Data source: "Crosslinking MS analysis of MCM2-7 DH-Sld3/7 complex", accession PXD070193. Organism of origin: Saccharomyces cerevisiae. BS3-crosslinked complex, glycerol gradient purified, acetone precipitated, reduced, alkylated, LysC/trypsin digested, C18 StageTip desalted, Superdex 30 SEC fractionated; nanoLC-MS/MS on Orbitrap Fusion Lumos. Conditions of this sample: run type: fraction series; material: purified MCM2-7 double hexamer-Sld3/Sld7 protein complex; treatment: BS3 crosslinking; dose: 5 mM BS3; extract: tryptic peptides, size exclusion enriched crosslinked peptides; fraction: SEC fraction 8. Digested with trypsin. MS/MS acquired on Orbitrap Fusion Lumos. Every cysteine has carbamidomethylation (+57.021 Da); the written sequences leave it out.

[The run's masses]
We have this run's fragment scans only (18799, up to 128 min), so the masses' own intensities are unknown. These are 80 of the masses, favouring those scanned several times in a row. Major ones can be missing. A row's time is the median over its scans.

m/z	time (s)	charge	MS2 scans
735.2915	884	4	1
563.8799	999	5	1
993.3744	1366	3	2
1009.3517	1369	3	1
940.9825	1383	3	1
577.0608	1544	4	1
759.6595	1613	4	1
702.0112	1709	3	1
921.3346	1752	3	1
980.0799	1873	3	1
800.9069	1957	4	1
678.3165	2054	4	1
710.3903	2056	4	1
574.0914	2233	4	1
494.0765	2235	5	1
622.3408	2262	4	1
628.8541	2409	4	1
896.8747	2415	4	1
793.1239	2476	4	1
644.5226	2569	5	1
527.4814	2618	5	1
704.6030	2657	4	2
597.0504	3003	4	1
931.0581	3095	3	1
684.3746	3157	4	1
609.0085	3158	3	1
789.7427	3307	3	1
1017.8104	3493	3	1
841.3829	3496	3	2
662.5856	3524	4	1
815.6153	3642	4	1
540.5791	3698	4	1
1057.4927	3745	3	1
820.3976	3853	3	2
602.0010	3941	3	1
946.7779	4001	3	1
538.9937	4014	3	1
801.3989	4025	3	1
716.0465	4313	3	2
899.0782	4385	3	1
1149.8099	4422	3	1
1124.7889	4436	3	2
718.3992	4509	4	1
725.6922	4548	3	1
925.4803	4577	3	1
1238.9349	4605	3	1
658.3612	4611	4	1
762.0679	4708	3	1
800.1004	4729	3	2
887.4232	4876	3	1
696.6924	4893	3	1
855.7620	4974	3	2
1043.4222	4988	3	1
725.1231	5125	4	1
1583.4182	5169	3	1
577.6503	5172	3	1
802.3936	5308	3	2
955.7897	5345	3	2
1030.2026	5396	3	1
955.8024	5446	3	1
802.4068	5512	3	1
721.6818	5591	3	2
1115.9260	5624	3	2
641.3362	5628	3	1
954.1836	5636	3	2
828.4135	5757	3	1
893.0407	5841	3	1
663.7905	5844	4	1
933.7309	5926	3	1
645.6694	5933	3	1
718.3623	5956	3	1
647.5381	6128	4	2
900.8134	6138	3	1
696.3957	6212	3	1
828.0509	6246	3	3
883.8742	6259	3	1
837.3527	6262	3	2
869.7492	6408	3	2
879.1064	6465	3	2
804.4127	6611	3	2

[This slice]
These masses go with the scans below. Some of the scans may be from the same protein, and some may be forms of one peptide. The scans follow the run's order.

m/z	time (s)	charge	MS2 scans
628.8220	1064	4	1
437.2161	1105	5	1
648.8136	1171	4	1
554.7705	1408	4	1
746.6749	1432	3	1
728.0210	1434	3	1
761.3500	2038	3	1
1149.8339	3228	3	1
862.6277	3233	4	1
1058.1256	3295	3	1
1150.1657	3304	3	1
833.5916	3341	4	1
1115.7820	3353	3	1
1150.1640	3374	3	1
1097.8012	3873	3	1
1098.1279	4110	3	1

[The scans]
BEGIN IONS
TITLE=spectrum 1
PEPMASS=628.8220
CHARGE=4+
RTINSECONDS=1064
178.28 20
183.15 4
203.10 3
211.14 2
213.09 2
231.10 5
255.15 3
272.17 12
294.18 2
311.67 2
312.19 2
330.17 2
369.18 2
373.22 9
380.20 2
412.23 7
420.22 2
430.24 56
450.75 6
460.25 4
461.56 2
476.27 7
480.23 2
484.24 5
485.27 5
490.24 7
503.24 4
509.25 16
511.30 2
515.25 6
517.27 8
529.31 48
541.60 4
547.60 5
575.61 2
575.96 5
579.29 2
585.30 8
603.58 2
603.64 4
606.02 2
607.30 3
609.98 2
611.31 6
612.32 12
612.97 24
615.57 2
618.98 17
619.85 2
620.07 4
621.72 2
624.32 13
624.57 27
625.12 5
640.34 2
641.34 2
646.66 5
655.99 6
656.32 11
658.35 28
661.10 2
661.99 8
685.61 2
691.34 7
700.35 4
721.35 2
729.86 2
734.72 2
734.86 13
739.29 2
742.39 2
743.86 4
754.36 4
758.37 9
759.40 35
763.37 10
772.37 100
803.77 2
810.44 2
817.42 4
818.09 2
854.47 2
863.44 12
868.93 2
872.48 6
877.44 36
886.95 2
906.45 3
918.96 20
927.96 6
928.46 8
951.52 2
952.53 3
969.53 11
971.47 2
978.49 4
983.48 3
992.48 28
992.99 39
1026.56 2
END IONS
Ion assignments:
mz,ion
272.17,y2 +PR
373.22,y3 +T
430.24,y4 +G
529.31,y5 +V
658.35,y6 +E
759.40,y7 +T
380.20,y7^2
872.48,y8 +L
969.53,y9 +P
485.27,y9^2
1026.56,y10 +G
758.37,y15^2
450.75,b7^2
700.35,b12^2
743.86,b13^2 +S
772.37,b14^2 +G
515.25,b14^3
547.60,b15^3 +P
877.44,b16^2 +L
585.30,b16^3
927.96,b17^2 +T
618.98,b17^3
992.48,b18^2 +E
661.99,b18^3
255.15,y2-17
412.23,y4-18
511.30,y5-18
640.34,y6-18
854.47,y8-18
951.52,y9-18
476.27,y9-18^2
691.34,b12-18^2
734.86,b13-18^2
763.37,b14-18^2
868.93,b16-17^2
918.96,b17-18^2
983.48,b18-18^2
624.32,parent-18^4
624.57,parent-17^4
183.15,int. PL-28
203.10,int. TE-28
211.14,int. PL
213.09,int. TE-18
231.10,int. TE
294.18,int. PLT-18
312.19,int. PLT
330.17,int. TEV
928.46,b17^2 iso1
952.53,y9-18 iso1
992.99,b18^2 iso1
Top candidate: RREHLHAPEEGSSGPLTEVGTPR, near certain
Protein: DNA replication licensing factor MCM3 (MCM3, P24279)

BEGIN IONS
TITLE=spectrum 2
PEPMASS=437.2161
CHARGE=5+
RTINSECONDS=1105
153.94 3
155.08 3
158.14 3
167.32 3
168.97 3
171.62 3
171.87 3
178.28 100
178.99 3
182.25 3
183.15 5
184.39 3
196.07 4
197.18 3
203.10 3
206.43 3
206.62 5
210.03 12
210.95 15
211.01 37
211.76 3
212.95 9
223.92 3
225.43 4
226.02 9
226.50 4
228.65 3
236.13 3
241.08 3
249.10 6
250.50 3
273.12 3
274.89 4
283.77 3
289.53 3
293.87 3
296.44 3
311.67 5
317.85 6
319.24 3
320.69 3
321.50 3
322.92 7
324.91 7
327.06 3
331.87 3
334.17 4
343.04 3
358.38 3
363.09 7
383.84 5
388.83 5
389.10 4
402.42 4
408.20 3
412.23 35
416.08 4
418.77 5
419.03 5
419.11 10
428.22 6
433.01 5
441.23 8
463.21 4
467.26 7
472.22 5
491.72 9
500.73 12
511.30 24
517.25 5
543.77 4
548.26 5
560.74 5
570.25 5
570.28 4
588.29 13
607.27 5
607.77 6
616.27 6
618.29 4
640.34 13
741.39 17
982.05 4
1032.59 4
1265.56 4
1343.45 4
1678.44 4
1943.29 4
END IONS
Ion assignments:
mz,ion
412.23,y4
206.62,y4^2
511.30,y5 +V
640.34,y6 +E
741.39,y7 +T
517.25,b4
588.29,b5 +A
472.22,b8^2 +PEE
500.73,b9^2 +G
616.27,b12^2 +SSG
311.67,y6-18^2
467.26,y9-18^2
249.10,b2-18
570.28,b5-18
334.17,b6-18^2
463.21,b8-18^2
491.72,b9-18^2
607.27,b12-18^2
441.23,int. PLTE
607.77,b12-18^2 iso1
Top candidate: EHLHAPEEGSSGPLTEVGT[Dehydrated]PR, long shot
Protein: DNA replication licensing factor MCM3 (MCM3, P24279), if the peptide is right

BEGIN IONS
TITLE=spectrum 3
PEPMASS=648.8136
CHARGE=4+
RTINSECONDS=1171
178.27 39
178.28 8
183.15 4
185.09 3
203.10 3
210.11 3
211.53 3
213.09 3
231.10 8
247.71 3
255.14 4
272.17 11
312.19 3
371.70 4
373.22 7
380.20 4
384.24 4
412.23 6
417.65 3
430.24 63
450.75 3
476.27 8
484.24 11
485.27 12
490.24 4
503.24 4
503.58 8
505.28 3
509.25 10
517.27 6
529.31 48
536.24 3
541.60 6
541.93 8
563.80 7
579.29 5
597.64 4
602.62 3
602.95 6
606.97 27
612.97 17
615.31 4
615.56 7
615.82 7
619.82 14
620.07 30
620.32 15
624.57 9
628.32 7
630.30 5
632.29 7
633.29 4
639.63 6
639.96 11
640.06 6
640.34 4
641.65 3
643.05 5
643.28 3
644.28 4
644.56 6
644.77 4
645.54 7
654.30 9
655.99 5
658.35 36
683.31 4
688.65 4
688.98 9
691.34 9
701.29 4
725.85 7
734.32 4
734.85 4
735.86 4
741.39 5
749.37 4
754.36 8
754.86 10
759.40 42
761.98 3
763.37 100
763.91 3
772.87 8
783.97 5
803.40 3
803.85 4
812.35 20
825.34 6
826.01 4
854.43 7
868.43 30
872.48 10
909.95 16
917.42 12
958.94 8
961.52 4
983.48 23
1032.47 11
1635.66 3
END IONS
Relative to scan 1, this peptide measures about 79.97 Da heavier. Recurring here: that scan's y3, y4, y5, y6, y7, y7^2, y8 and y9^2. Moved by the same mass, divided by the ion's charge: scan 1's b14^2 to 812.35, b16^2 to 917.42, b18^2 to 1032.47, b18^3 to 688.65.
Ion assignments:
mz,ion
272.17,y2 +PR
373.22,y3 +T
430.24,y4 +G
529.31,y5 +V
658.35,y6 +E
759.40,y7 +T
380.20,y7^2
872.48,y8 +L
485.27,y9^2 +P
450.75,b7^2
563.80,b9^2 +PE
628.32,b10^2 +E
812.35,b14^2
917.42,b16^2 +PL
1032.47,b18^2 +TE
688.65,b18^3
255.14,y2-17
412.23,y4-18
640.34,y6-18
741.39,y7-18
476.27,y9-18^2
620.32,y13-98^2
749.37,y15-98^2
691.34,b12-98^2
734.85,b13-98^2
763.37,b14-98^2
803.85,b14-17^2
868.43,b16-98^2
958.94,b17-18^2
983.48,b18-98^2
644.56,parent-17^4
203.10,int. TE-28
213.09,int. TE-18
231.10,int. TE
312.19,int. PLT
688.98,b18^3 iso1
Top candidate: RREHLHAPEEGS[Phospho]SGPLTEVGTPR, very likely
Protein: DNA replication licensing factor MCM3 (MCM3, P24279)

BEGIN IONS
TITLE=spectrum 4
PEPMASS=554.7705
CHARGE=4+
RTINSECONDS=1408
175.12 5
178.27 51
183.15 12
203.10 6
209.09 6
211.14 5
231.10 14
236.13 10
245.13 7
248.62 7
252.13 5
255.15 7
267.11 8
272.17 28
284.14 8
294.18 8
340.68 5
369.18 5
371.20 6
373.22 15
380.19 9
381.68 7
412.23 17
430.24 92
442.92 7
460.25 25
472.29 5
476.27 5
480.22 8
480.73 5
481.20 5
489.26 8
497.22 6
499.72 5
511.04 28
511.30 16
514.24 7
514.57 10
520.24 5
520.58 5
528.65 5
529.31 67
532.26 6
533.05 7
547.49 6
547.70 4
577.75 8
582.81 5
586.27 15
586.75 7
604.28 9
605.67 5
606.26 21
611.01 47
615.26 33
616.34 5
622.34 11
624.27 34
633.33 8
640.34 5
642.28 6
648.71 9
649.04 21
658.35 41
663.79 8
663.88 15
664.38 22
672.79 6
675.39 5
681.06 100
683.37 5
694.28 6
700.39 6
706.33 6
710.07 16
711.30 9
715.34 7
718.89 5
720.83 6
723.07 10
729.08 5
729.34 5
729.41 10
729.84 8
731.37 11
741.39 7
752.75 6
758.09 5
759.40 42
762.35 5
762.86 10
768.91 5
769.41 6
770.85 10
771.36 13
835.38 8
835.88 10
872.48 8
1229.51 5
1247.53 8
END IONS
Relative to scan 1, the neutral mass is about 296.21 Da lighter. Recurring here: that scan's y2, y3, y4, y5, y6, y7 and y8. Shifted by that mass, divided by the ion's charge: that scan's b14^2 to 624.27 (b12^2 here), b16^2 to 729.34 (b14^2 here), b17^3 to 520.24 (b15^3 here).
Ion assignments:
mz,ion
175.12,y1 +R
272.17,y2 +P
373.22,y3 +T
430.24,y4 +G
529.31,y5 +V
658.35,y6 +E
759.40,y7 +T
872.48,y8 +L
267.11,b2 +EH
380.19,b3 +L
604.28,b5 +H[Oxidation]A
480.22,b8^2 +PEE
1247.53,b12
624.27,b12^2
672.79,b13^2 +P
729.34,b14^2 +L
520.24,b15^3 +T
255.15,y2-17
412.23,y4-18
511.30,y5-18
640.34,y6-18
741.39,y7-18
371.20,y7-18^2
476.27,y9-18^2
586.27,b5-18
499.72,b9-18^2
586.75,b11-18^2
1229.51,b12-18
615.26,b12-18^2
663.79,b13-18^2
770.85,b15-18^2
835.38,b16-18^2
183.15,int. PL-28
203.10,int. TE-28
211.14,int. PL
231.10,int. TE
520.58,b15^3 iso1
729.84,b14^2 iso1
771.36,b15-18^2 iso1
835.88,b16-18^2 iso1
Top candidate: EHLH[Oxidation]APEEGSSGPLTEVGTPR, likely
Protein: DNA replication licensing factor MCM3 (MCM3, P24279), if the peptide is right

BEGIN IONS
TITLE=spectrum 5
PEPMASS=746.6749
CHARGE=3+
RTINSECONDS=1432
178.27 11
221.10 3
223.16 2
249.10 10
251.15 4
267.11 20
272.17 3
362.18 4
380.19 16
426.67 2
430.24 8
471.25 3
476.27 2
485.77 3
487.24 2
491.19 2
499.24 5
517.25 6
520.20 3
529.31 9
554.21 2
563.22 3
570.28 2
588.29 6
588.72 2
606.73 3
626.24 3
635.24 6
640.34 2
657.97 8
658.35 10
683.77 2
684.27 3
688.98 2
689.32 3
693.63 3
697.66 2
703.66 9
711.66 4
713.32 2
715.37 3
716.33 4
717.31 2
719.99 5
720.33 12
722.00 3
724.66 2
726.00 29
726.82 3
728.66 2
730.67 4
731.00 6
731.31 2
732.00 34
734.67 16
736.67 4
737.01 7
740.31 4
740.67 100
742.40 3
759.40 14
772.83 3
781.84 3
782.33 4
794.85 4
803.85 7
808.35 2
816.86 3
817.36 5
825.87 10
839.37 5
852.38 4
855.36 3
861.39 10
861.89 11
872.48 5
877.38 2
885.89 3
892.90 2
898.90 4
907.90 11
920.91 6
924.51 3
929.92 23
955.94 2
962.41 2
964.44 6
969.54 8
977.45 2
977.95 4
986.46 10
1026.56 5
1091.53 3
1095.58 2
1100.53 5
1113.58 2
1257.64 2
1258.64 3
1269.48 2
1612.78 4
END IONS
Compared with scan 1, the neutral mass is about 274.26 Da lighter. Shared peaks include scan 1's y2, y4, y5, y6, y7, y8, y9 and y10. Shifted by that mass, divided by the ion's charge: scan 1's b12^2 to 563.22 (b10^2 here), b13^2 to 606.73 (b11^2 here), b14^2 to 635.24 (b12^2 here), b16^2 to 740.31 (b14^2 here), b18^2 to 855.36 (b16^2 here).
Ion assignments:
mz,ion
272.17,y2 +PR
430.24,y4 +GT
529.31,y5 +V
658.35,y6 +E
759.40,y7 +T
872.48,y8 +L
969.54,y9 +P
1026.56,y10 +G
1113.58,y11 +S
1257.64,y13 +GS
825.87,y16^2 +PE[Cation:Ca]E
861.39,y17^2 +A
929.92,y18^2 +H
986.46,y19^2 +L
657.97,y19^3
703.66,y20^3 +H
267.11,b2 +EH
380.19,b3 +L
517.25,b4 +H
588.29,b5 +A
426.67,b7^2 +PE[Cation:Ca]
491.19,b8^2 +E
563.22,b10^2 +GS
606.73,b11^2 +S
1269.48,b12 +G
635.24,b12^2
683.77,b13^2 +P
740.31,b14^2 +L
855.36,b16^2 +TE
640.34,y6-18
476.27,y9-18^2
1095.58,y11-18
816.86,y16-18^2
817.36,y16-17^2
852.38,y17-18^2
920.91,y18-18^2
977.45,y19-18^2
249.10,b2-18
362.18,b3-18
499.24,b4-18
570.28,b5-18
554.21,b10-18^2
626.24,b12-18^2
731.31,b14-18^2
781.84,b15-18^2
740.67,parent-18^3
223.16,int. HL-28
251.15,int. HL
684.27,b13^2 iso1
782.33,b15-18^2 iso1
861.89,y17^2 iso1
977.95,y19-18^2 iso1
1258.64,y13 iso1
Top candidate: EHLHAPEEGSSGPLTEVGTPR with a calcium ion in place of two protons (+37.947 Da) (unlocalised), very likely
Protein: DNA replication licensing factor MCM3 (MCM3, P24279)

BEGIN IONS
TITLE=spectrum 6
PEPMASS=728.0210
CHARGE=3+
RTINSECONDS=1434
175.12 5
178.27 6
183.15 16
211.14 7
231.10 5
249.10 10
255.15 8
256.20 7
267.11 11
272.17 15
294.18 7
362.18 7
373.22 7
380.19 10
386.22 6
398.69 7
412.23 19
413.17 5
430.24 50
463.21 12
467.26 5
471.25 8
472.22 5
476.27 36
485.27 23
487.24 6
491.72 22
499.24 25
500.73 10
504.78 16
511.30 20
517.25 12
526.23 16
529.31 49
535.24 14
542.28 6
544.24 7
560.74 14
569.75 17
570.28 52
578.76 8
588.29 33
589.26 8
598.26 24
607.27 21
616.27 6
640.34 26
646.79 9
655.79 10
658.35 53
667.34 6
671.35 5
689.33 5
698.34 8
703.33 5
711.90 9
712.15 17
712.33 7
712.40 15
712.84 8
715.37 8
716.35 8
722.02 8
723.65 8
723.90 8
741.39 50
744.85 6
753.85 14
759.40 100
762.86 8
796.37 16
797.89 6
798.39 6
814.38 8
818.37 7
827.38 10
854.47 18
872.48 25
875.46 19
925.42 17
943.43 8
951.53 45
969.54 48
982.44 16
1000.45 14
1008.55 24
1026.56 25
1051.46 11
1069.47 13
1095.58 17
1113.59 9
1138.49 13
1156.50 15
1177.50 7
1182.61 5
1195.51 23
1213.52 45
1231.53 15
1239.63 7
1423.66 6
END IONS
Compared with scan 5, this peptide measures about 55.96 Da lighter. The peaks in common include scan 5's y4, y5, y6, y7, y8, y9, y10 and y11. Shifted by that mass, divided by the ion's charge: that scan's b10^2 to 535.24, b11^2 to 578.76, b12 to 1213.52, b12^2 to 607.27, b13^2 to 655.79.
Ion assignments:
mz,ion
175.12,y1 +R
272.17,y2 +P
373.22,y3 +T
430.24,y4 +G
529.31,y5 +V
658.35,y6 +E
759.40,y7 +T
872.48,y8 +L
969.54,y9 +P
485.27,y9^2
1026.56,y10 +G
1113.59,y11 +S
1182.61,y12 +S[Dehydrated]
1239.63,y13 +G
797.89,y16^2 +PEE
267.11,b2 +EH
380.19,b3 +L
517.25,b4 +H
588.29,b5 +A
814.38,b7 +PE
943.43,b8 +E
472.22,b8^2
1000.45,b9 +G
500.73,b9^2
1069.47,b10 +S[Dehydrated]
535.24,b10^2
1156.50,b11 +S
578.76,b11^2
1213.52,b12 +G
607.27,b12^2
655.79,b13^2 +P
1423.66,b14 +L
712.33,b14^2
762.86,b15^2 +T
827.38,b16^2 +E
255.15,y2-17
412.23,y4-18
511.30,y5-18
640.34,y6-18
741.39,y7-18
854.47,y8-18
951.53,y9-18
476.27,y9-18^2
1008.55,y10-18
504.78,y10-18^2
1095.58,y11-18
249.10,b2-18
362.18,b3-18
499.24,b4-18
570.28,b5-18
796.37,b7-18
398.69,b7-18^2
925.42,b8-18
463.21,b8-18^2
982.44,b9-18
491.72,b9-18^2
1051.46,b10-18
526.23,b10-18^2
1138.49,b11-18
569.75,b11-18^2
1195.51,b12-18
598.26,b12-18^2
646.79,b13-18^2
703.33,b14-18^2
753.85,b15-18^2
818.37,b16-18^2
722.02,parent-18^3
183.15,int. PL-28
211.14,int. PL
231.10,int. TE
413.17,int. PEEG
712.84,b14^2 iso1
798.39,y16^2 iso1
Top candidate: EHLHAPEEGS[Dehydrated]SGPLTEVGTPR, likely or EHLHAPEEGSS[Dehydrated]GPLTEVGTPR, long shot
Protein: DNA replication licensing factor MCM3 (MCM3, P24279)

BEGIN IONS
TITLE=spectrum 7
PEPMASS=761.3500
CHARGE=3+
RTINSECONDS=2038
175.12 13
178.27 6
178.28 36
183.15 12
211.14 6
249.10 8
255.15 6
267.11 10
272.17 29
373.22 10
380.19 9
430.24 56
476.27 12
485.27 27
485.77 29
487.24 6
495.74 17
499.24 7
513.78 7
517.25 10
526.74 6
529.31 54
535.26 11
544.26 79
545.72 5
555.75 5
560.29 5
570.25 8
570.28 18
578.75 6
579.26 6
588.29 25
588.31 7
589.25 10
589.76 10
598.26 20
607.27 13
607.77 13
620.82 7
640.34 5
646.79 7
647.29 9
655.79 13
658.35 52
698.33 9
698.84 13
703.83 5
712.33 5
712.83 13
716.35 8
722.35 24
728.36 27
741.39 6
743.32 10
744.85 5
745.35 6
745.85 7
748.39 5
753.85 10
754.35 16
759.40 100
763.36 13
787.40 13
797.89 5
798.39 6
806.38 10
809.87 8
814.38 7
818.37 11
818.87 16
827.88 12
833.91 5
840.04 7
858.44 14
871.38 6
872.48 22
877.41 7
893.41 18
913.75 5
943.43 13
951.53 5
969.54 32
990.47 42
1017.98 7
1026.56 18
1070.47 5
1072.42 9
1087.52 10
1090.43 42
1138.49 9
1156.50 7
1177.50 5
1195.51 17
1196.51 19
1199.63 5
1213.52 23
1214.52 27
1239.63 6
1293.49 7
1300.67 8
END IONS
Ion assignments:
mz,ion
175.12,y1 +R
272.17,y2 +P
373.22,y3 +T
430.24,y4 +G
529.31,y5 +V
658.35,y6 +E
759.40,y7 +T
872.48,y8 +L
969.54,y9 +P
485.27,y9^2
1026.56,y10 +G
513.78,y10^2
267.11,b2 +EH
380.19,b3 +L
517.25,b4 +H
588.29,b5 +A
814.38,b7 +PE
943.43,b8 +E
255.15,y2-17
640.34,y6-18
741.39,y7-18
951.53,y9-18
476.27,y9-18^2
1239.63,y13-98
797.89,y16-98^2
249.10,b2-18
499.24,b4-18
570.28,b5-18
1156.50,b11-98
578.75,b11-98^2
1213.52,b12-98
1293.49,b12-18
607.27,b12-98^2
655.79,b13-98^2
712.33,b14-98^2
560.29,a5
183.15,int. PL-28
211.14,int. PL
485.77,y9^2 iso1
579.26,b11-98^2 iso1
607.77,b12-98^2 iso1
712.83,b14-98^2 iso1
798.39,y16-98^2 iso1
1214.52,b12-98 iso1
Top candidate: EHLHAPEEGS[Phospho]SGPLTEVGTPR selected as M+2, likely or EHLHAPEEGSS[Phospho]GPLTEVGTPR selected as M+2, long shot
Protein: DNA replication licensing factor MCM3 (MCM3, P24279)

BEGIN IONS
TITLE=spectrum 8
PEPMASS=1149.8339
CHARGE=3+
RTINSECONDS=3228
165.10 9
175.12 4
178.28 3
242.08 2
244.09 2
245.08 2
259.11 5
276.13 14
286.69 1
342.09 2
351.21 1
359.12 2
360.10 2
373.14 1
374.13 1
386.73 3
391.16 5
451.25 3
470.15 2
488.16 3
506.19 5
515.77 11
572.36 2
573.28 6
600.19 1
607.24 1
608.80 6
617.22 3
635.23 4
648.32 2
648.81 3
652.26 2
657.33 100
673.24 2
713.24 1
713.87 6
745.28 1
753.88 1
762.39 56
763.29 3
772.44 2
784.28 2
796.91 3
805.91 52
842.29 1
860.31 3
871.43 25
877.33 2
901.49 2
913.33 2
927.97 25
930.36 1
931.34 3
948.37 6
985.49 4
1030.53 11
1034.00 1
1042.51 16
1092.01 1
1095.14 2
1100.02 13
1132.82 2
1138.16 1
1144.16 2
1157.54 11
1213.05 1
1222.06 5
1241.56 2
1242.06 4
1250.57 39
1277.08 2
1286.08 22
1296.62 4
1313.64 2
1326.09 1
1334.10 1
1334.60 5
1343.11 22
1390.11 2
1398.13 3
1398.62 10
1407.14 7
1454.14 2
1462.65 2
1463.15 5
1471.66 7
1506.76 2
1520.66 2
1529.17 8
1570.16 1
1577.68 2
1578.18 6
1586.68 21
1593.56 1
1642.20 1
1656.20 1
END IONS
Ion assignments:
mz,ion
175.12,y1 +R
572.36,y4 +LQR
286.69,y4^2
351.21,y5^2 +E
772.44,y6 +A
386.73,y6^2
901.49,y7 +E
451.25,y7^2
1030.53,y8 +E
515.77,y8^2
573.28,y9^2 +D
608.80,y10^2 +A
1313.64,y11 +P
657.33,y11^2
713.87,y12^2 +L
762.39,y13^2 +P
805.91,y14^2 +S
871.43,y15^2 +M
927.97,y16^2 +I
985.49,y17^2 +D
1042.51,y18^2 +N
1100.02,y19^2 +D
1157.54,y20^2 +D
1222.06,y21^2 +E
1250.57,y22^2 +G
1286.08,y23^2 +A
1343.11,y24^2 +N
1407.14,y25^2 +Q
1471.66,y26^2 +E
1529.17,y27^2 +D
1586.68,y28^2 +D
276.13,b2 +FQ
391.16,b3 +D
506.19,b4 +D
635.23,b5 +E
763.29,b6 +Q
877.33,b7 +N
948.37,b8 +A
1593.56,b14
1296.62,y11-17
648.32,y11-18^2
648.81,y11-17^2
1506.76,y13-17
753.88,y13-17^2
796.91,y14-18^2
1034.00,y18-17^2
1213.05,y21-18^2
1241.56,y22-18^2
1242.06,y22-17^2
1277.08,y23-18^2
1334.10,y24-18^2
1334.60,y24-17^2
1398.13,y25-18^2
1398.62,y25-17^2
1462.65,y26-18^2
1463.15,y26-17^2
1520.66,y27-17^2
1577.68,y28-18^2
1578.18,y28-17^2
1642.20,y29-17^2
259.11,b2-17
374.13,b3-17
617.22,b5-18
745.28,b6-18
860.31,b7-17
930.36,b8-18
931.34,b8-17
607.24,a5
1144.16,parent-17^3
244.09,int. QD
245.08,int. DE
342.09,int. DDE-18
359.12,int. QDD
360.10,int. DDE
373.14,int. DEQ
488.16,int. QDDE
Top candidate: FQDDEQNAGEDDNDIMSPLPADEEAELQRR, near certain
Protein: DNA replication licensing factor MCM3 (MCM3, P24279)

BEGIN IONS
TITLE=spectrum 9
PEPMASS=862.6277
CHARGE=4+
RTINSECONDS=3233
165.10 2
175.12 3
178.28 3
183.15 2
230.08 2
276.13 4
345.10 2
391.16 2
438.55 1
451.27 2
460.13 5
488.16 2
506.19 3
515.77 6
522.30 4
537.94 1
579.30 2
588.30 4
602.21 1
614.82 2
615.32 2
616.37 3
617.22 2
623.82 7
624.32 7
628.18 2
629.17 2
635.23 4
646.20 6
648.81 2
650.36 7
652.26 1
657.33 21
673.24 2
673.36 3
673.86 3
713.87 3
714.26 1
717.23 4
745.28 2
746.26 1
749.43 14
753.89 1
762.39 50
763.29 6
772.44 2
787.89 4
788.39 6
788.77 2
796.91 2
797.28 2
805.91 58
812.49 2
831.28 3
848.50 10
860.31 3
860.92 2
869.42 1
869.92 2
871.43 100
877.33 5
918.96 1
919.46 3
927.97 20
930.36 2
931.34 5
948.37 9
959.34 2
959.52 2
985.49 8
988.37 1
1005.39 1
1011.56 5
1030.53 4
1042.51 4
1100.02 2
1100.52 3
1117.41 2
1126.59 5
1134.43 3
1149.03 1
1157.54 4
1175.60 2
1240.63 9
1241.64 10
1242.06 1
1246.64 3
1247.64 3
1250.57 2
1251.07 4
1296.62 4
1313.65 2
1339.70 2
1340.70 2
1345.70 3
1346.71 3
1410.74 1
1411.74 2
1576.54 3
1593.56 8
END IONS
The same neutral mass as scan 8, in a different charge state and at about the same time. Recurring here: scan 8's y14^2, y15^2, y16^2, y17^2, y18^2, y19^2, y20^2 and y22^2.
Ion assignments:
mz,ion
175.12,y1 +R
772.44,y6
1030.53,y8 +EE
515.77,y8^2
1313.65,y11 +PAD
657.33,y11^2
438.55,y11^3
713.87,y12^2 +L
762.39,y13^2 +P
805.91,y14^2 +S
871.43,y15^2 +M
927.97,y16^2 +I
985.49,y17^2 +D
1042.51,y18^2 +N
1100.02,y19^2 +D
1157.54,y20^2 +D
1250.57,y22^2 +GE
276.13,b2 +FQ
391.16,b3 +D
506.19,b4 +D
635.23,b5 +E
763.29,b6 +Q
877.33,b7 +N
948.37,b8 +A
1005.39,b9 +G
1134.43,b10 +E
1593.56,b14
1296.62,y11-17
648.81,y11-17^2
753.89,y13-17^2
796.91,y14-18^2
918.96,y16-18^2
919.46,y16-17^2
1149.03,y20-17^2
1242.06,y22-17^2
617.22,b5-18
745.28,b6-18
746.26,b6-17
860.31,b7-17
930.36,b8-18
931.34,b8-17
988.37,b9-17
1117.41,b10-17
1576.54,b14-17
230.08,int. DN
345.10,int. DDN
460.13,int. DDND
488.16,int. QDDE
1100.52,y19^2 iso1
1251.07,y22^2 iso1
Top candidate: FQDDEQNAGEDDNDIMSPLPADEEAELQRR, near certain
Protein: DNA replication licensing factor MCM3 (MCM3, P24279)

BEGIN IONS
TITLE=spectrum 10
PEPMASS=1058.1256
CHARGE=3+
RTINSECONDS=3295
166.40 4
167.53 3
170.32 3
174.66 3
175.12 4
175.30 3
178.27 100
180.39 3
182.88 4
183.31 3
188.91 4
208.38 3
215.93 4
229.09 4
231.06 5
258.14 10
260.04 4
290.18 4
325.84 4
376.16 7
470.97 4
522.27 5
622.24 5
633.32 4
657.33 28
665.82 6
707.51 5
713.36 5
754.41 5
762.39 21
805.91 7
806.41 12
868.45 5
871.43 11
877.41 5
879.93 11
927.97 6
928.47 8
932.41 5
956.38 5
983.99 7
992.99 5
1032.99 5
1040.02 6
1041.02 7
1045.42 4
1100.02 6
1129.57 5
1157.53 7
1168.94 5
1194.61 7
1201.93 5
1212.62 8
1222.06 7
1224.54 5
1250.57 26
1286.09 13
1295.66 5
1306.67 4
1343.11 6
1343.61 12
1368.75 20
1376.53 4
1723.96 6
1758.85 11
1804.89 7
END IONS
Relative to scan 8, this peptide measures about 275.12 Da lighter. Shared peaks include that scan's y15^2, y16^2, y19^2, y20^2, y21^2, y22^2, y23^2 and y24^2. Shifted by that mass: that scan's b4 to 231.06 (b2 here).
Ion assignments:
mz,ion
175.12,y1 +R
657.33,y11^2
762.39,y13^2 +PL
805.91,y14^2 +S
871.43,y15^2 +M
927.97,y16^2 +I
1100.02,y19^2 +DND
1157.53,y20^2 +D
1222.06,y21^2 +E
1250.57,y22^2 +G
1286.09,y23^2 +A
1343.11,y24^2 +N
231.06,b2 +DD
806.41,y14^2 iso1
928.47,y16^2 iso1
1343.61,y24^2 iso1
Top candidate: DDEQNAGEDDNDIMSPLPADEEAELQRR, very likely
Protein: DNA replication licensing factor MCM3 (MCM3, P24279)

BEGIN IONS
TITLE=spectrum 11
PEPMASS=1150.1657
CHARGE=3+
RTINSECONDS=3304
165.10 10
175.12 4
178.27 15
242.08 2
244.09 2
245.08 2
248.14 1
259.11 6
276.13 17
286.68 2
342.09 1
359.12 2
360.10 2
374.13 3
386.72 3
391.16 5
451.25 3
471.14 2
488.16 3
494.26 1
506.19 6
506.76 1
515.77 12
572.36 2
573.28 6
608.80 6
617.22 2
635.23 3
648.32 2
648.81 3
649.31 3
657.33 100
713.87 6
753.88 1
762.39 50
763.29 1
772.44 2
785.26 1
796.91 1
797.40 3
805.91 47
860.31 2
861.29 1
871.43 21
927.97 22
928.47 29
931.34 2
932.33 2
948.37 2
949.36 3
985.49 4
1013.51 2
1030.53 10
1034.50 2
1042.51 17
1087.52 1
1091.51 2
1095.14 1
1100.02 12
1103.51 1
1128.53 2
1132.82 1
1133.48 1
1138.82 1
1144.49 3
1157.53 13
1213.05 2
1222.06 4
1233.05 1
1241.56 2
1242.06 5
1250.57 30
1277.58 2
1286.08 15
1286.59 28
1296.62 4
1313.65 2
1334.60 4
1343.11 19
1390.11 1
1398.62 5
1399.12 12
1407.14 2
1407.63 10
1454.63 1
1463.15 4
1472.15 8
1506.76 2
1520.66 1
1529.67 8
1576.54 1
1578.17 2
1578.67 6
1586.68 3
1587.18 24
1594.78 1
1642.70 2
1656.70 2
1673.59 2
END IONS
Relative to scan 9, the neutral mass is about 0.99 Da heavier. The peaks in common include that scan's y14^2, y15^2, y16^2, y17^2, y18^2, y19^2, y20^2 and y22^2. Shifted by that mass: scan 9's b8 to 949.36.
Ion assignments:
mz,ion
175.12,y1 +R
572.36,y4 +LQR
286.68,y4^2
772.44,y6 +AE
386.72,y6^2
451.25,y7^2 +E
1030.53,y8 +E
515.77,y8^2
573.28,y9^2 +D
608.80,y10^2 +A
1313.65,y11 +P
657.33,y11^2
713.87,y12^2 +L
762.39,y13^2 +P
805.91,y14^2 +S
871.43,y15^2 +M
927.97,y16^2 +I
985.49,y17^2 +D
1042.51,y18^2 +N
1100.02,y19^2 +D
1157.53,y20^2 +D
1222.06,y21^2 +E
1250.57,y22^2 +G
1286.08,y23^2 +A
1343.11,y24^2 +N
1407.63,y25^2 +Q[Deamidated]
1472.15,y26^2 +E
1529.67,y27^2 +D
1587.18,y28^2 +D
276.13,b2 +FQ
391.16,b3 +D
506.19,b4 +D
635.23,b5 +E
949.36,b8 +Q[Deamidated]NA
1013.51,y8-17
506.76,y8-18^2
1128.53,y9-17
1296.62,y11-17
648.32,y11-18^2
648.81,y11-17^2
1506.76,y13-17
753.88,y13-17^2
796.91,y14-18^2
797.40,y14-17^2
1091.51,y19-17^2
1213.05,y21-18^2
1241.56,y22-18^2
1242.06,y22-17^2
1277.58,y23-17^2
1334.60,y24-17^2
1398.62,y25-18^2
1399.12,y25-17^2
1463.15,y26-18^2
1520.66,y27-18^2
1578.17,y28-18^2
1578.67,y28-17^2
1642.70,y29-17^2
259.11,b2-17
374.13,b3-17
617.22,b5-18
860.31,b7-18
861.29,b7-17
931.34,b8-18
932.33,b8-17
1576.54,b14-18
248.14,a2
1144.49,parent-17^3
244.09,int. QD
245.08,int. DE
342.09,int. DDE-18
359.12,int. QDD
360.10,int. DDE
488.16,int. QDDE
494.26,int. PLPAD
649.31,y11-17^2 iso1
928.47,y16^2 iso1
1286.59,y23^2 iso1
Top candidate: FQDDEQ[Deamidated]NAGEDDNDIMSPLPADEEAELQRR, likely or FQDDEQN[Deamidated]AGEDDNDIMSPLPADEEAELQRR, long shot
Protein: DNA replication licensing factor MCM3 (MCM3, P24279)

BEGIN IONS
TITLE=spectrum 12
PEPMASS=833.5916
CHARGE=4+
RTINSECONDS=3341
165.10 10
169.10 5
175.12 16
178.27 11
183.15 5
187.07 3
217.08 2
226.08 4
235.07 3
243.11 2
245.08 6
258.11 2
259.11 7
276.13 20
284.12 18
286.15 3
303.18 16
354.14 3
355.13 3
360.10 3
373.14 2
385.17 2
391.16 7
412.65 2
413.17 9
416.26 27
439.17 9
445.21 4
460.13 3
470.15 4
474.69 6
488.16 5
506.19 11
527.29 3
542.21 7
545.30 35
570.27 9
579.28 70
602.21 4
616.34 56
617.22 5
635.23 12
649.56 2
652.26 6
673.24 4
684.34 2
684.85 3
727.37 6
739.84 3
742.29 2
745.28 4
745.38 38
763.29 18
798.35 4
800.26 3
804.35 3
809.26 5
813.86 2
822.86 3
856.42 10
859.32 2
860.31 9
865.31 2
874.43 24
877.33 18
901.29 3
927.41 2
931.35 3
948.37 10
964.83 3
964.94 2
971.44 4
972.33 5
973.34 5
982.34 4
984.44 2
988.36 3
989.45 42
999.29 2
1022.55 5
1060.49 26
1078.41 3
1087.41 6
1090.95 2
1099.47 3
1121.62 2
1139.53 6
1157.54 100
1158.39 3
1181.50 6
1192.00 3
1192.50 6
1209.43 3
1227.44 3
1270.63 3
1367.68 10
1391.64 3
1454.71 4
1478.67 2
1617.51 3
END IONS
Relative to scan 8, this peptide measures about 116.14 Da lighter. Recurring here: scan 8's b2, b3, b4, b5, b6, b7, b8 and y1. Moved by the same mass, divided by the ion's charge: that scan's y17^2 to 927.41 (y16^2 here), y18^2 to 984.44 (y17^2 here), y20^2 to 1099.47 (y19^2 here), y22^2 to 1192.50 (y21^2 here).
Ion assignments:
mz,ion
175.12,y1 +R
303.18,y2 +Q
416.26,y3 +L
545.30,y4 +E
616.34,y5 +A
745.38,y6 +E
874.43,y7 +E
989.45,y8 +D
1060.49,y9 +A
1157.54,y10 +P
579.28,y10^2
1270.63,y11 +L
1367.68,y12 +P
684.34,y12^2
1454.71,y13 +S
927.41,y16^2 +D[Cation:Al]IM[Oxidation]
984.44,y17^2 +N
1099.47,y19^2 +DD
1192.50,y21^2 +GE
276.13,b2 +FQ
391.16,b3 +D
506.19,b4 +D
635.23,b5 +E
763.29,b6 +Q
877.33,b7 +N
948.37,b8 +A
1617.51,b14
286.15,y2-17
527.29,y4-18
727.37,y6-18
856.42,y7-18
971.44,y8-18
1139.53,y10-18
570.27,y10-18^2
1090.95,y19-17^2
259.11,b2-17
617.22,b5-18
745.28,b6-18
859.32,b7-18
860.31,b7-17
931.35,b8-17
988.36,b9-17
169.10,int. PA
187.07,int. GE
217.08,int. DE-28
235.07,int. M[Oxidation]S
243.11,int. QN
245.08,int. DE
258.11,int. EQ
284.12,int. PAD
355.13,int. DEQ-18
360.10,int. DDE
373.14,int. DEQ
413.17,int. PADE
445.21,int. IM[Oxidation]SP
488.16,int. QDDE
542.21,int. PADEE
684.85,y12^2 iso1
Top candidate: FQDDEQNAGEDDNDIM[Oxidation]SPLPADEEAELQR + an aluminium ion in place of three protons (+23.958 Da) (site open), very likely
Protein: DNA replication licensing factor MCM3 (MCM3, P24279)

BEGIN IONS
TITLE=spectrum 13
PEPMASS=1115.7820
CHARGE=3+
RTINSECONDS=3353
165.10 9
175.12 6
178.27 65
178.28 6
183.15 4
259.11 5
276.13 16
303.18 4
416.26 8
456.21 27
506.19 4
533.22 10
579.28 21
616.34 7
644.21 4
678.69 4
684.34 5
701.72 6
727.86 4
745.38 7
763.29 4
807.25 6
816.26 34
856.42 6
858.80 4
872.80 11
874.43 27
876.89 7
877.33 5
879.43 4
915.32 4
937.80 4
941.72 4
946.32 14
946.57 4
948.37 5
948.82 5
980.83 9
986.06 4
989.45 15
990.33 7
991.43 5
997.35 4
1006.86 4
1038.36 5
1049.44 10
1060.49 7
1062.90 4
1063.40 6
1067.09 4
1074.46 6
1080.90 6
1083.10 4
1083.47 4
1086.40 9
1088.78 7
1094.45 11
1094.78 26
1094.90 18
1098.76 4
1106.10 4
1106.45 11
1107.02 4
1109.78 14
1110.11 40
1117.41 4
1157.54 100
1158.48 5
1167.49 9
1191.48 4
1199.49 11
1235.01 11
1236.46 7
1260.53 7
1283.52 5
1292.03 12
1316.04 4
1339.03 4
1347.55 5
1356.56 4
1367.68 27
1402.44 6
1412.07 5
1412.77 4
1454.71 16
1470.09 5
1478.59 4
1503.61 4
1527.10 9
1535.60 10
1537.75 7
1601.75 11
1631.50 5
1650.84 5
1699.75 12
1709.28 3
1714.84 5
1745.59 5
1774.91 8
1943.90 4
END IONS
Relative to scan 12, this peptide measures about 13.99 Da heavier. Recurring here: scan 12's y7, y8, y9, y10, y10^2, y12, y12^2 and y13. Moved by the same mass, divided by the ion's charge: scan 12's b14 to 1631.50, y19^2 to 1106.45, y21^2 to 1199.49.
Ion assignments:
mz,ion
175.12,y1 +R
303.18,y2 +Q
416.26,y3 +L
616.34,y5 +AE
745.38,y6 +E
874.43,y7 +E
989.45,y8 +D
1060.49,y9 +A
1157.54,y10 +P
579.28,y10^2
1367.68,y12 +PL
684.34,y12^2
1454.71,y13 +S
727.86,y13^2
1601.75,y14 +M[Oxidation]
1714.84,y15 +I
1943.90,y17 +ND
1106.45,y19^2 +D[Cation:Ca]D
1199.49,y21^2 +GE
1235.01,y22^2 +A
1292.03,y23^2 +N
1535.60,y27^2
276.13,b2 +FQ
506.19,b4 +DD
763.29,b6 +EQ
877.33,b7 +N
948.37,b8 +A
1402.44,b12
1631.50,b14 +ND
856.42,y7-18
1537.75,y14-64
1650.84,y15-64
1074.46,y19-64^2
1167.49,y21-64^2
1283.52,y23-17^2
1347.55,y24-17^2
1412.07,y25-17^2
1503.61,y27-64^2
1527.10,y27-17^2
259.11,b2-17
1117.41,b10-17
1094.45,parent-64^3
1109.78,parent-18^3
1110.11,parent-17^3
1094.78,parent-64^3 iso1
Top candidate: FQDDEQNAGEDDNDIM[Oxidation]SPLPADEEAELQR and a calcium ion in place of two protons (+37.947 Da), position not fixed by the fragments, very likely
Protein: DNA replication licensing factor MCM3 (MCM3, P24279)

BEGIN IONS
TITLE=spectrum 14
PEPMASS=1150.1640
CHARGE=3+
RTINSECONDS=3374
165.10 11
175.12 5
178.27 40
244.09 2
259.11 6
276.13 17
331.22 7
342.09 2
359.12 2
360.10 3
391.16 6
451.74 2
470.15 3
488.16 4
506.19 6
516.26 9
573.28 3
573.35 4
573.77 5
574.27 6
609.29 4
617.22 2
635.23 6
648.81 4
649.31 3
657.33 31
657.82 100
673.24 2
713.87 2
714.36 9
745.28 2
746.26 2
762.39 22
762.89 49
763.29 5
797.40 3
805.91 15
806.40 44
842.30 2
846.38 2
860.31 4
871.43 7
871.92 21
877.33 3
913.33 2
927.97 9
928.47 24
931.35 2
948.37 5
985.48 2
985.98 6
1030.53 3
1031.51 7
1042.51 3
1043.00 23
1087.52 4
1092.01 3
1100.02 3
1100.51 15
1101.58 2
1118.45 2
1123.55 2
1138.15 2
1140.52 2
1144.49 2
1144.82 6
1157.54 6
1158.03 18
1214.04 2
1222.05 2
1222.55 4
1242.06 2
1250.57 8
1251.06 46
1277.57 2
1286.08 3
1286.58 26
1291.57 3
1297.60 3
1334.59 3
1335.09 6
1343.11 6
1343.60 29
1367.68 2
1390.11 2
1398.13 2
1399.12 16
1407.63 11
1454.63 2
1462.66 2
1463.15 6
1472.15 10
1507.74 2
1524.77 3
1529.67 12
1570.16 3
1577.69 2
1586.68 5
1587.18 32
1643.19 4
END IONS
Relative to scan 9, the neutral mass is about 0.99 Da heavier. Shared peaks include scan 9's b2, b3, b4, b5, b6, b7, b8 and y1. Shifted by that mass, divided by the ion's charge: scan 9's y8 to 1031.51, y8^2 to 516.26, y11^2 to 657.82, y12^2 to 714.36, y13^2 to 762.89.
Ion assignments:
mz,ion
175.12,y1 +R
331.22,y2 +R
573.35,y4 +LQ[Deamidated]
451.74,y7^2 +EAE
1031.51,y8 +E
516.26,y8^2
573.77,y9^2 +D
609.29,y10^2 +A
657.82,y11^2 +P
714.36,y12^2 +L
1524.77,y13 +P
762.89,y13^2
806.40,y14^2 +S
871.92,y15^2 +M
928.47,y16^2 +I
985.98,y17^2 +D
1043.00,y18^2 +N
1100.51,y19^2 +D
1158.03,y20^2 +D
1222.55,y21^2 +E
1251.06,y22^2 +G
1286.58,y23^2 +A
1343.60,y24^2 +N
1407.63,y25^2 +Q
1472.15,y26^2 +E
1529.67,y27^2 +D
1587.18,y28^2 +D
276.13,b2 +FQ
391.16,b3 +D
506.19,b4 +D
635.23,b5 +E
763.29,b6 +Q
877.33,b7 +N
948.37,b8 +A
1297.60,y11-17
648.81,y11-18^2
649.31,y11-17^2
1507.74,y13-17
797.40,y14-18^2
1092.01,y19-17^2
1214.04,y21-17^2
1242.06,y22-18^2
1277.57,y23-18^2
1334.59,y24-18^2
1335.09,y24-17^2
1399.12,y25-17^2
1463.15,y26-18^2
259.11,b2-17
617.22,b5-18
745.28,b6-18
746.26,b6-17
860.31,b7-17
931.35,b8-17
1144.49,parent-17^3
244.09,int. QD
342.09,int. DDE-18
359.12,int. QDD
360.10,int. DDE
488.16,int. QDDE
574.27,y9^2 iso1
1144.82,parent-17^3 iso1
Top candidate: FQDDEQNAGEDDNDIMSPLPADEEAELQ[Deamidated]RR, near certain
Protein: DNA replication licensing factor MCM3 (MCM3, P24279)

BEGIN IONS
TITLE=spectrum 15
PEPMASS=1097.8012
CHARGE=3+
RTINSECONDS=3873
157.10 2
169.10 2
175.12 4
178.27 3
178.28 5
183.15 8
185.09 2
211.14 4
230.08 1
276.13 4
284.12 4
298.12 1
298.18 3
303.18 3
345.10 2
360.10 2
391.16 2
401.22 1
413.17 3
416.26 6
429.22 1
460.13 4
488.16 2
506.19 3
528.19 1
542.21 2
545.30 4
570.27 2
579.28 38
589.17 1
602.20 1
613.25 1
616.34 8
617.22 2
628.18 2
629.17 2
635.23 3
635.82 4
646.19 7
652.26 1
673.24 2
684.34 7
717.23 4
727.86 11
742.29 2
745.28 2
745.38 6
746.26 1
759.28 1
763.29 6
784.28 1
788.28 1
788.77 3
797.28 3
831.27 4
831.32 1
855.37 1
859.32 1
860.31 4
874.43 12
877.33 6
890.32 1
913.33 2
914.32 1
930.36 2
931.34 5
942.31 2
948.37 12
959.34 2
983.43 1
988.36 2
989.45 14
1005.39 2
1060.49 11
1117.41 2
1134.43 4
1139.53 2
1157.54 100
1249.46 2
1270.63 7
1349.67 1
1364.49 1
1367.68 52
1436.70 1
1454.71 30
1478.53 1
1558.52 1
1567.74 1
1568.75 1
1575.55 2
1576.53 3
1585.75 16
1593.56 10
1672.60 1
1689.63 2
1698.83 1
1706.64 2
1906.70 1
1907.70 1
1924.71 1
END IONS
Compared with scan 8, the neutral mass is about 156.10 Da lighter. Recurring here: that scan's b3, b4, b5, b6, b7, b8, b14 and y1. Shifted by that mass: that scan's y4 to 416.26 (y3 here), y6 to 616.34 (y5 here), y7 to 745.38 (y6 here), y8 to 874.43 (y7 here), y11 to 1157.54 (y10 here).
Ion assignments:
mz,ion
175.12,y1 +R
303.18,y2 +Q
416.26,y3 +L
545.30,y4 +E
616.34,y5 +A
745.38,y6 +E
874.43,y7 +E
989.45,y8 +D
1060.49,y9 +A
1157.54,y10 +P
579.28,y10^2
1270.63,y11 +L
635.82,y11^2
1367.68,y12 +P
684.34,y12^2
1454.71,y13 +S
727.86,y13^2
1585.75,y14 +M
1698.83,y15 +I
276.13,b2 +FQ
391.16,b3 +D
506.19,b4 +D
635.23,b5 +E
763.29,b6 +Q
877.33,b7 +N
948.37,b8 +A
1005.39,b9 +G
1134.43,b10 +E
1249.46,b11 +D
1364.49,b12 +D
1478.53,b13 +N
1593.56,b14 +D
1706.64,b15 +I
1924.71,b17 +MS
1139.53,y10-18
570.27,y10-18^2
1349.67,y12-18
1436.70,y13-18
1567.74,y14-18
617.22,b5-18
745.28,b6-18
746.26,b6-17
859.32,b7-18
860.31,b7-17
930.36,b8-18
931.34,b8-17
988.36,b9-17
1117.41,b10-17
1575.55,b14-18
1576.53,b14-17
1689.63,b15-17
1906.70,b17-18
1907.70,b17-17
157.10,int. SP-28
169.10,int. PA
183.15,int. PL-28
185.09,int. SP
211.14,int. PL
230.08,int. DN
284.12,int. PAD
298.18,int. SPL
345.10,int. DDN
360.10,int. DDE
413.17,int. PADE
429.22,int. IMSP
460.13,int. DDND
488.16,int. QDDE
542.21,int. PADEE
613.25,int. PADEEA
1568.75,y14-18 iso1
Top candidate: FQDDEQNAGEDDNDIMSPLPADEEAELQR, near certain
Protein: DNA replication licensing factor MCM3 (MCM3, P24279)

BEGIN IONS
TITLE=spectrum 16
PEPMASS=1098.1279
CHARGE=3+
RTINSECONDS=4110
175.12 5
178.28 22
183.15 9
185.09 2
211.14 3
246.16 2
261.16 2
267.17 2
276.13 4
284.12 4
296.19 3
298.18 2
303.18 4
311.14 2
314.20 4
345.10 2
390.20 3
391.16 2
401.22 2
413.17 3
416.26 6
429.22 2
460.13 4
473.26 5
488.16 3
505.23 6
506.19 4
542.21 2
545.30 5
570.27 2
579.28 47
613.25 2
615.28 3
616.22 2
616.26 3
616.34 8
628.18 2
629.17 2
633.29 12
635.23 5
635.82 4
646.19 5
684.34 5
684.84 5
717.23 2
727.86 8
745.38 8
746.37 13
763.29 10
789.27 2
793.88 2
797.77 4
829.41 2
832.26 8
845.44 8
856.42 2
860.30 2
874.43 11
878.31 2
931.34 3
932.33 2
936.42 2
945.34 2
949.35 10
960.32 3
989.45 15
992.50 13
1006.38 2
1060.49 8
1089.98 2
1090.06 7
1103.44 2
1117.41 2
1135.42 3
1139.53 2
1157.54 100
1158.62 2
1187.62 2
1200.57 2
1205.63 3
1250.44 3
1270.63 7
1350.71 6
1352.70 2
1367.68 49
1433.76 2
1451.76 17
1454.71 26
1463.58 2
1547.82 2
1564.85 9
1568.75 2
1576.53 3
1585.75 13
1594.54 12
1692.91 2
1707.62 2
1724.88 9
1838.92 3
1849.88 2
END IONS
Relative to scan 15, this peptide measures about 0.98 Da heavier. Shared peaks include that scan's y10^2, y11, y11^2, y12, y12^2, y13, y13^2 and y14. Shifted by that mass: scan 15's b7 to 878.31, b8 to 949.35, b9 to 1006.38, b10 to 1135.42, b11 to 1250.44.
Ion assignments:
mz,ion
175.12,y1 +R
303.18,y2 +Q
416.26,y3 +L
545.30,y4 +E
616.34,y5 +A
745.38,y6 +E
874.43,y7 +E
989.45,y8 +D
1060.49,y9 +A
1157.54,y10 +P
579.28,y10^2
1270.63,y11 +L
635.82,y11^2
1367.68,y12 +P
684.34,y12^2
1454.71,y13 +S
727.86,y13^2
1585.75,y14 +M
276.13,b2 +FQ
391.16,b3 +D
506.19,b4 +D
635.23,b5 +E
763.29,b6 +Q
878.31,b7 +N[Deamidated]
949.35,b8 +A
1006.38,b9 +G
1135.42,b10 +E
1250.44,b11 +D
1594.54,b14 +DND
1707.62,b15 +I
856.42,y7-18
1139.53,y10-18
570.27,y10-18^2
860.30,b7-18
931.34,b8-18
932.33,b8-17
1117.41,b10-18
1576.53,b14-18
183.15,int. PL-28
185.09,int. SP
211.14,int. PL
284.12,int. PAD
298.18,int. SPL
345.10,int. DDN
413.17,int. PADE
429.22,int. IMSP
460.13,int. DDND
488.16,int. QDDE
542.21,int. PADEE
613.25,int. PADEEA
684.84,y12^2 iso1
Top candidate: FQDDEQN[Deamidated]AGEDDNDIMSPLPADEEAELQR, very likely
Protein: DNA replication licensing factor MCM3 (MCM3, P24279)

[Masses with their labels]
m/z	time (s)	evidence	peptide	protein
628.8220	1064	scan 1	RREHLHAPEEGSSGPLTEVGTPR	MCM3
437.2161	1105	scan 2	EHLHAPEEGSSGPLTEVGT[Dehydrated]PR (only a guess)	MCM3, if the peptide is right
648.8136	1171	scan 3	RREHLHAPEEGS[Phospho]SGPLTEVGTPR	MCM3
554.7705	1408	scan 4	EHLH[Oxidation]APEEGSSGPLTEVGTPR (uncertain)	MCM3, if the peptide is right
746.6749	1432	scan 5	EHLHAPEEGSSGPLTEVGTPR and a calcium ion in place of two protons (+37.947 Da), position not fixed by the fragments	MCM3
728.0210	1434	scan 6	EHLHAPEEGS[Dehydrated]SGPLTEVGTPR (site uncertain)	MCM3
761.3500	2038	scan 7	EHLHAPEEGS[Phospho]SGPLTEVGTPR selected as M+2 (site uncertain)	MCM3
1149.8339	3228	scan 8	FQDDEQNAGEDDNDIMSPLPADEEAELQRR	MCM3
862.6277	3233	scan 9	FQDDEQNAGEDDNDIMSPLPADEEAELQRR	MCM3
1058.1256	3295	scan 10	DDEQNAGEDDNDIMSPLPADEEAELQRR	MCM3
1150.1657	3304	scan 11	FQDDEQ[Deamidated]NAGEDDNDIMSPLPADEEAELQRR (site uncertain)	MCM3
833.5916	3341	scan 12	FQDDEQNAGEDDNDIM[Oxidation]SPLPADEEAELQR with an aluminium ion in place of three protons (+23.958 Da) (unlocalised)	MCM3
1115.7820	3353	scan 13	FQDDEQNAGEDDNDIM[Oxidation]SPLPADEEAELQR and a calcium ion in place of two protons (+37.947 Da), position not fixed by the fragments	MCM3
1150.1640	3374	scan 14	FQDDEQNAGEDDNDIMSPLPADEEAELQ[Deamidated]RR	MCM3
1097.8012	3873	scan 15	FQDDEQNAGEDDNDIMSPLPADEEAELQR	MCM3
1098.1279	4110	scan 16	FQDDEQN[Deamidated]AGEDDNDIMSPLPADEEAELQR	MCM3

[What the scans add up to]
- Scans 1, 3, 5, 6, 7, 8, 9, 10, 11, 12, 13, 14, 15 and 16: 5 peptides of DNA replication licensing factor MCM3 (MCM3, P24279). These scans cover residues 808-837 and 848-870 of its 971 residues. Scans 2 and 4 may belong here too.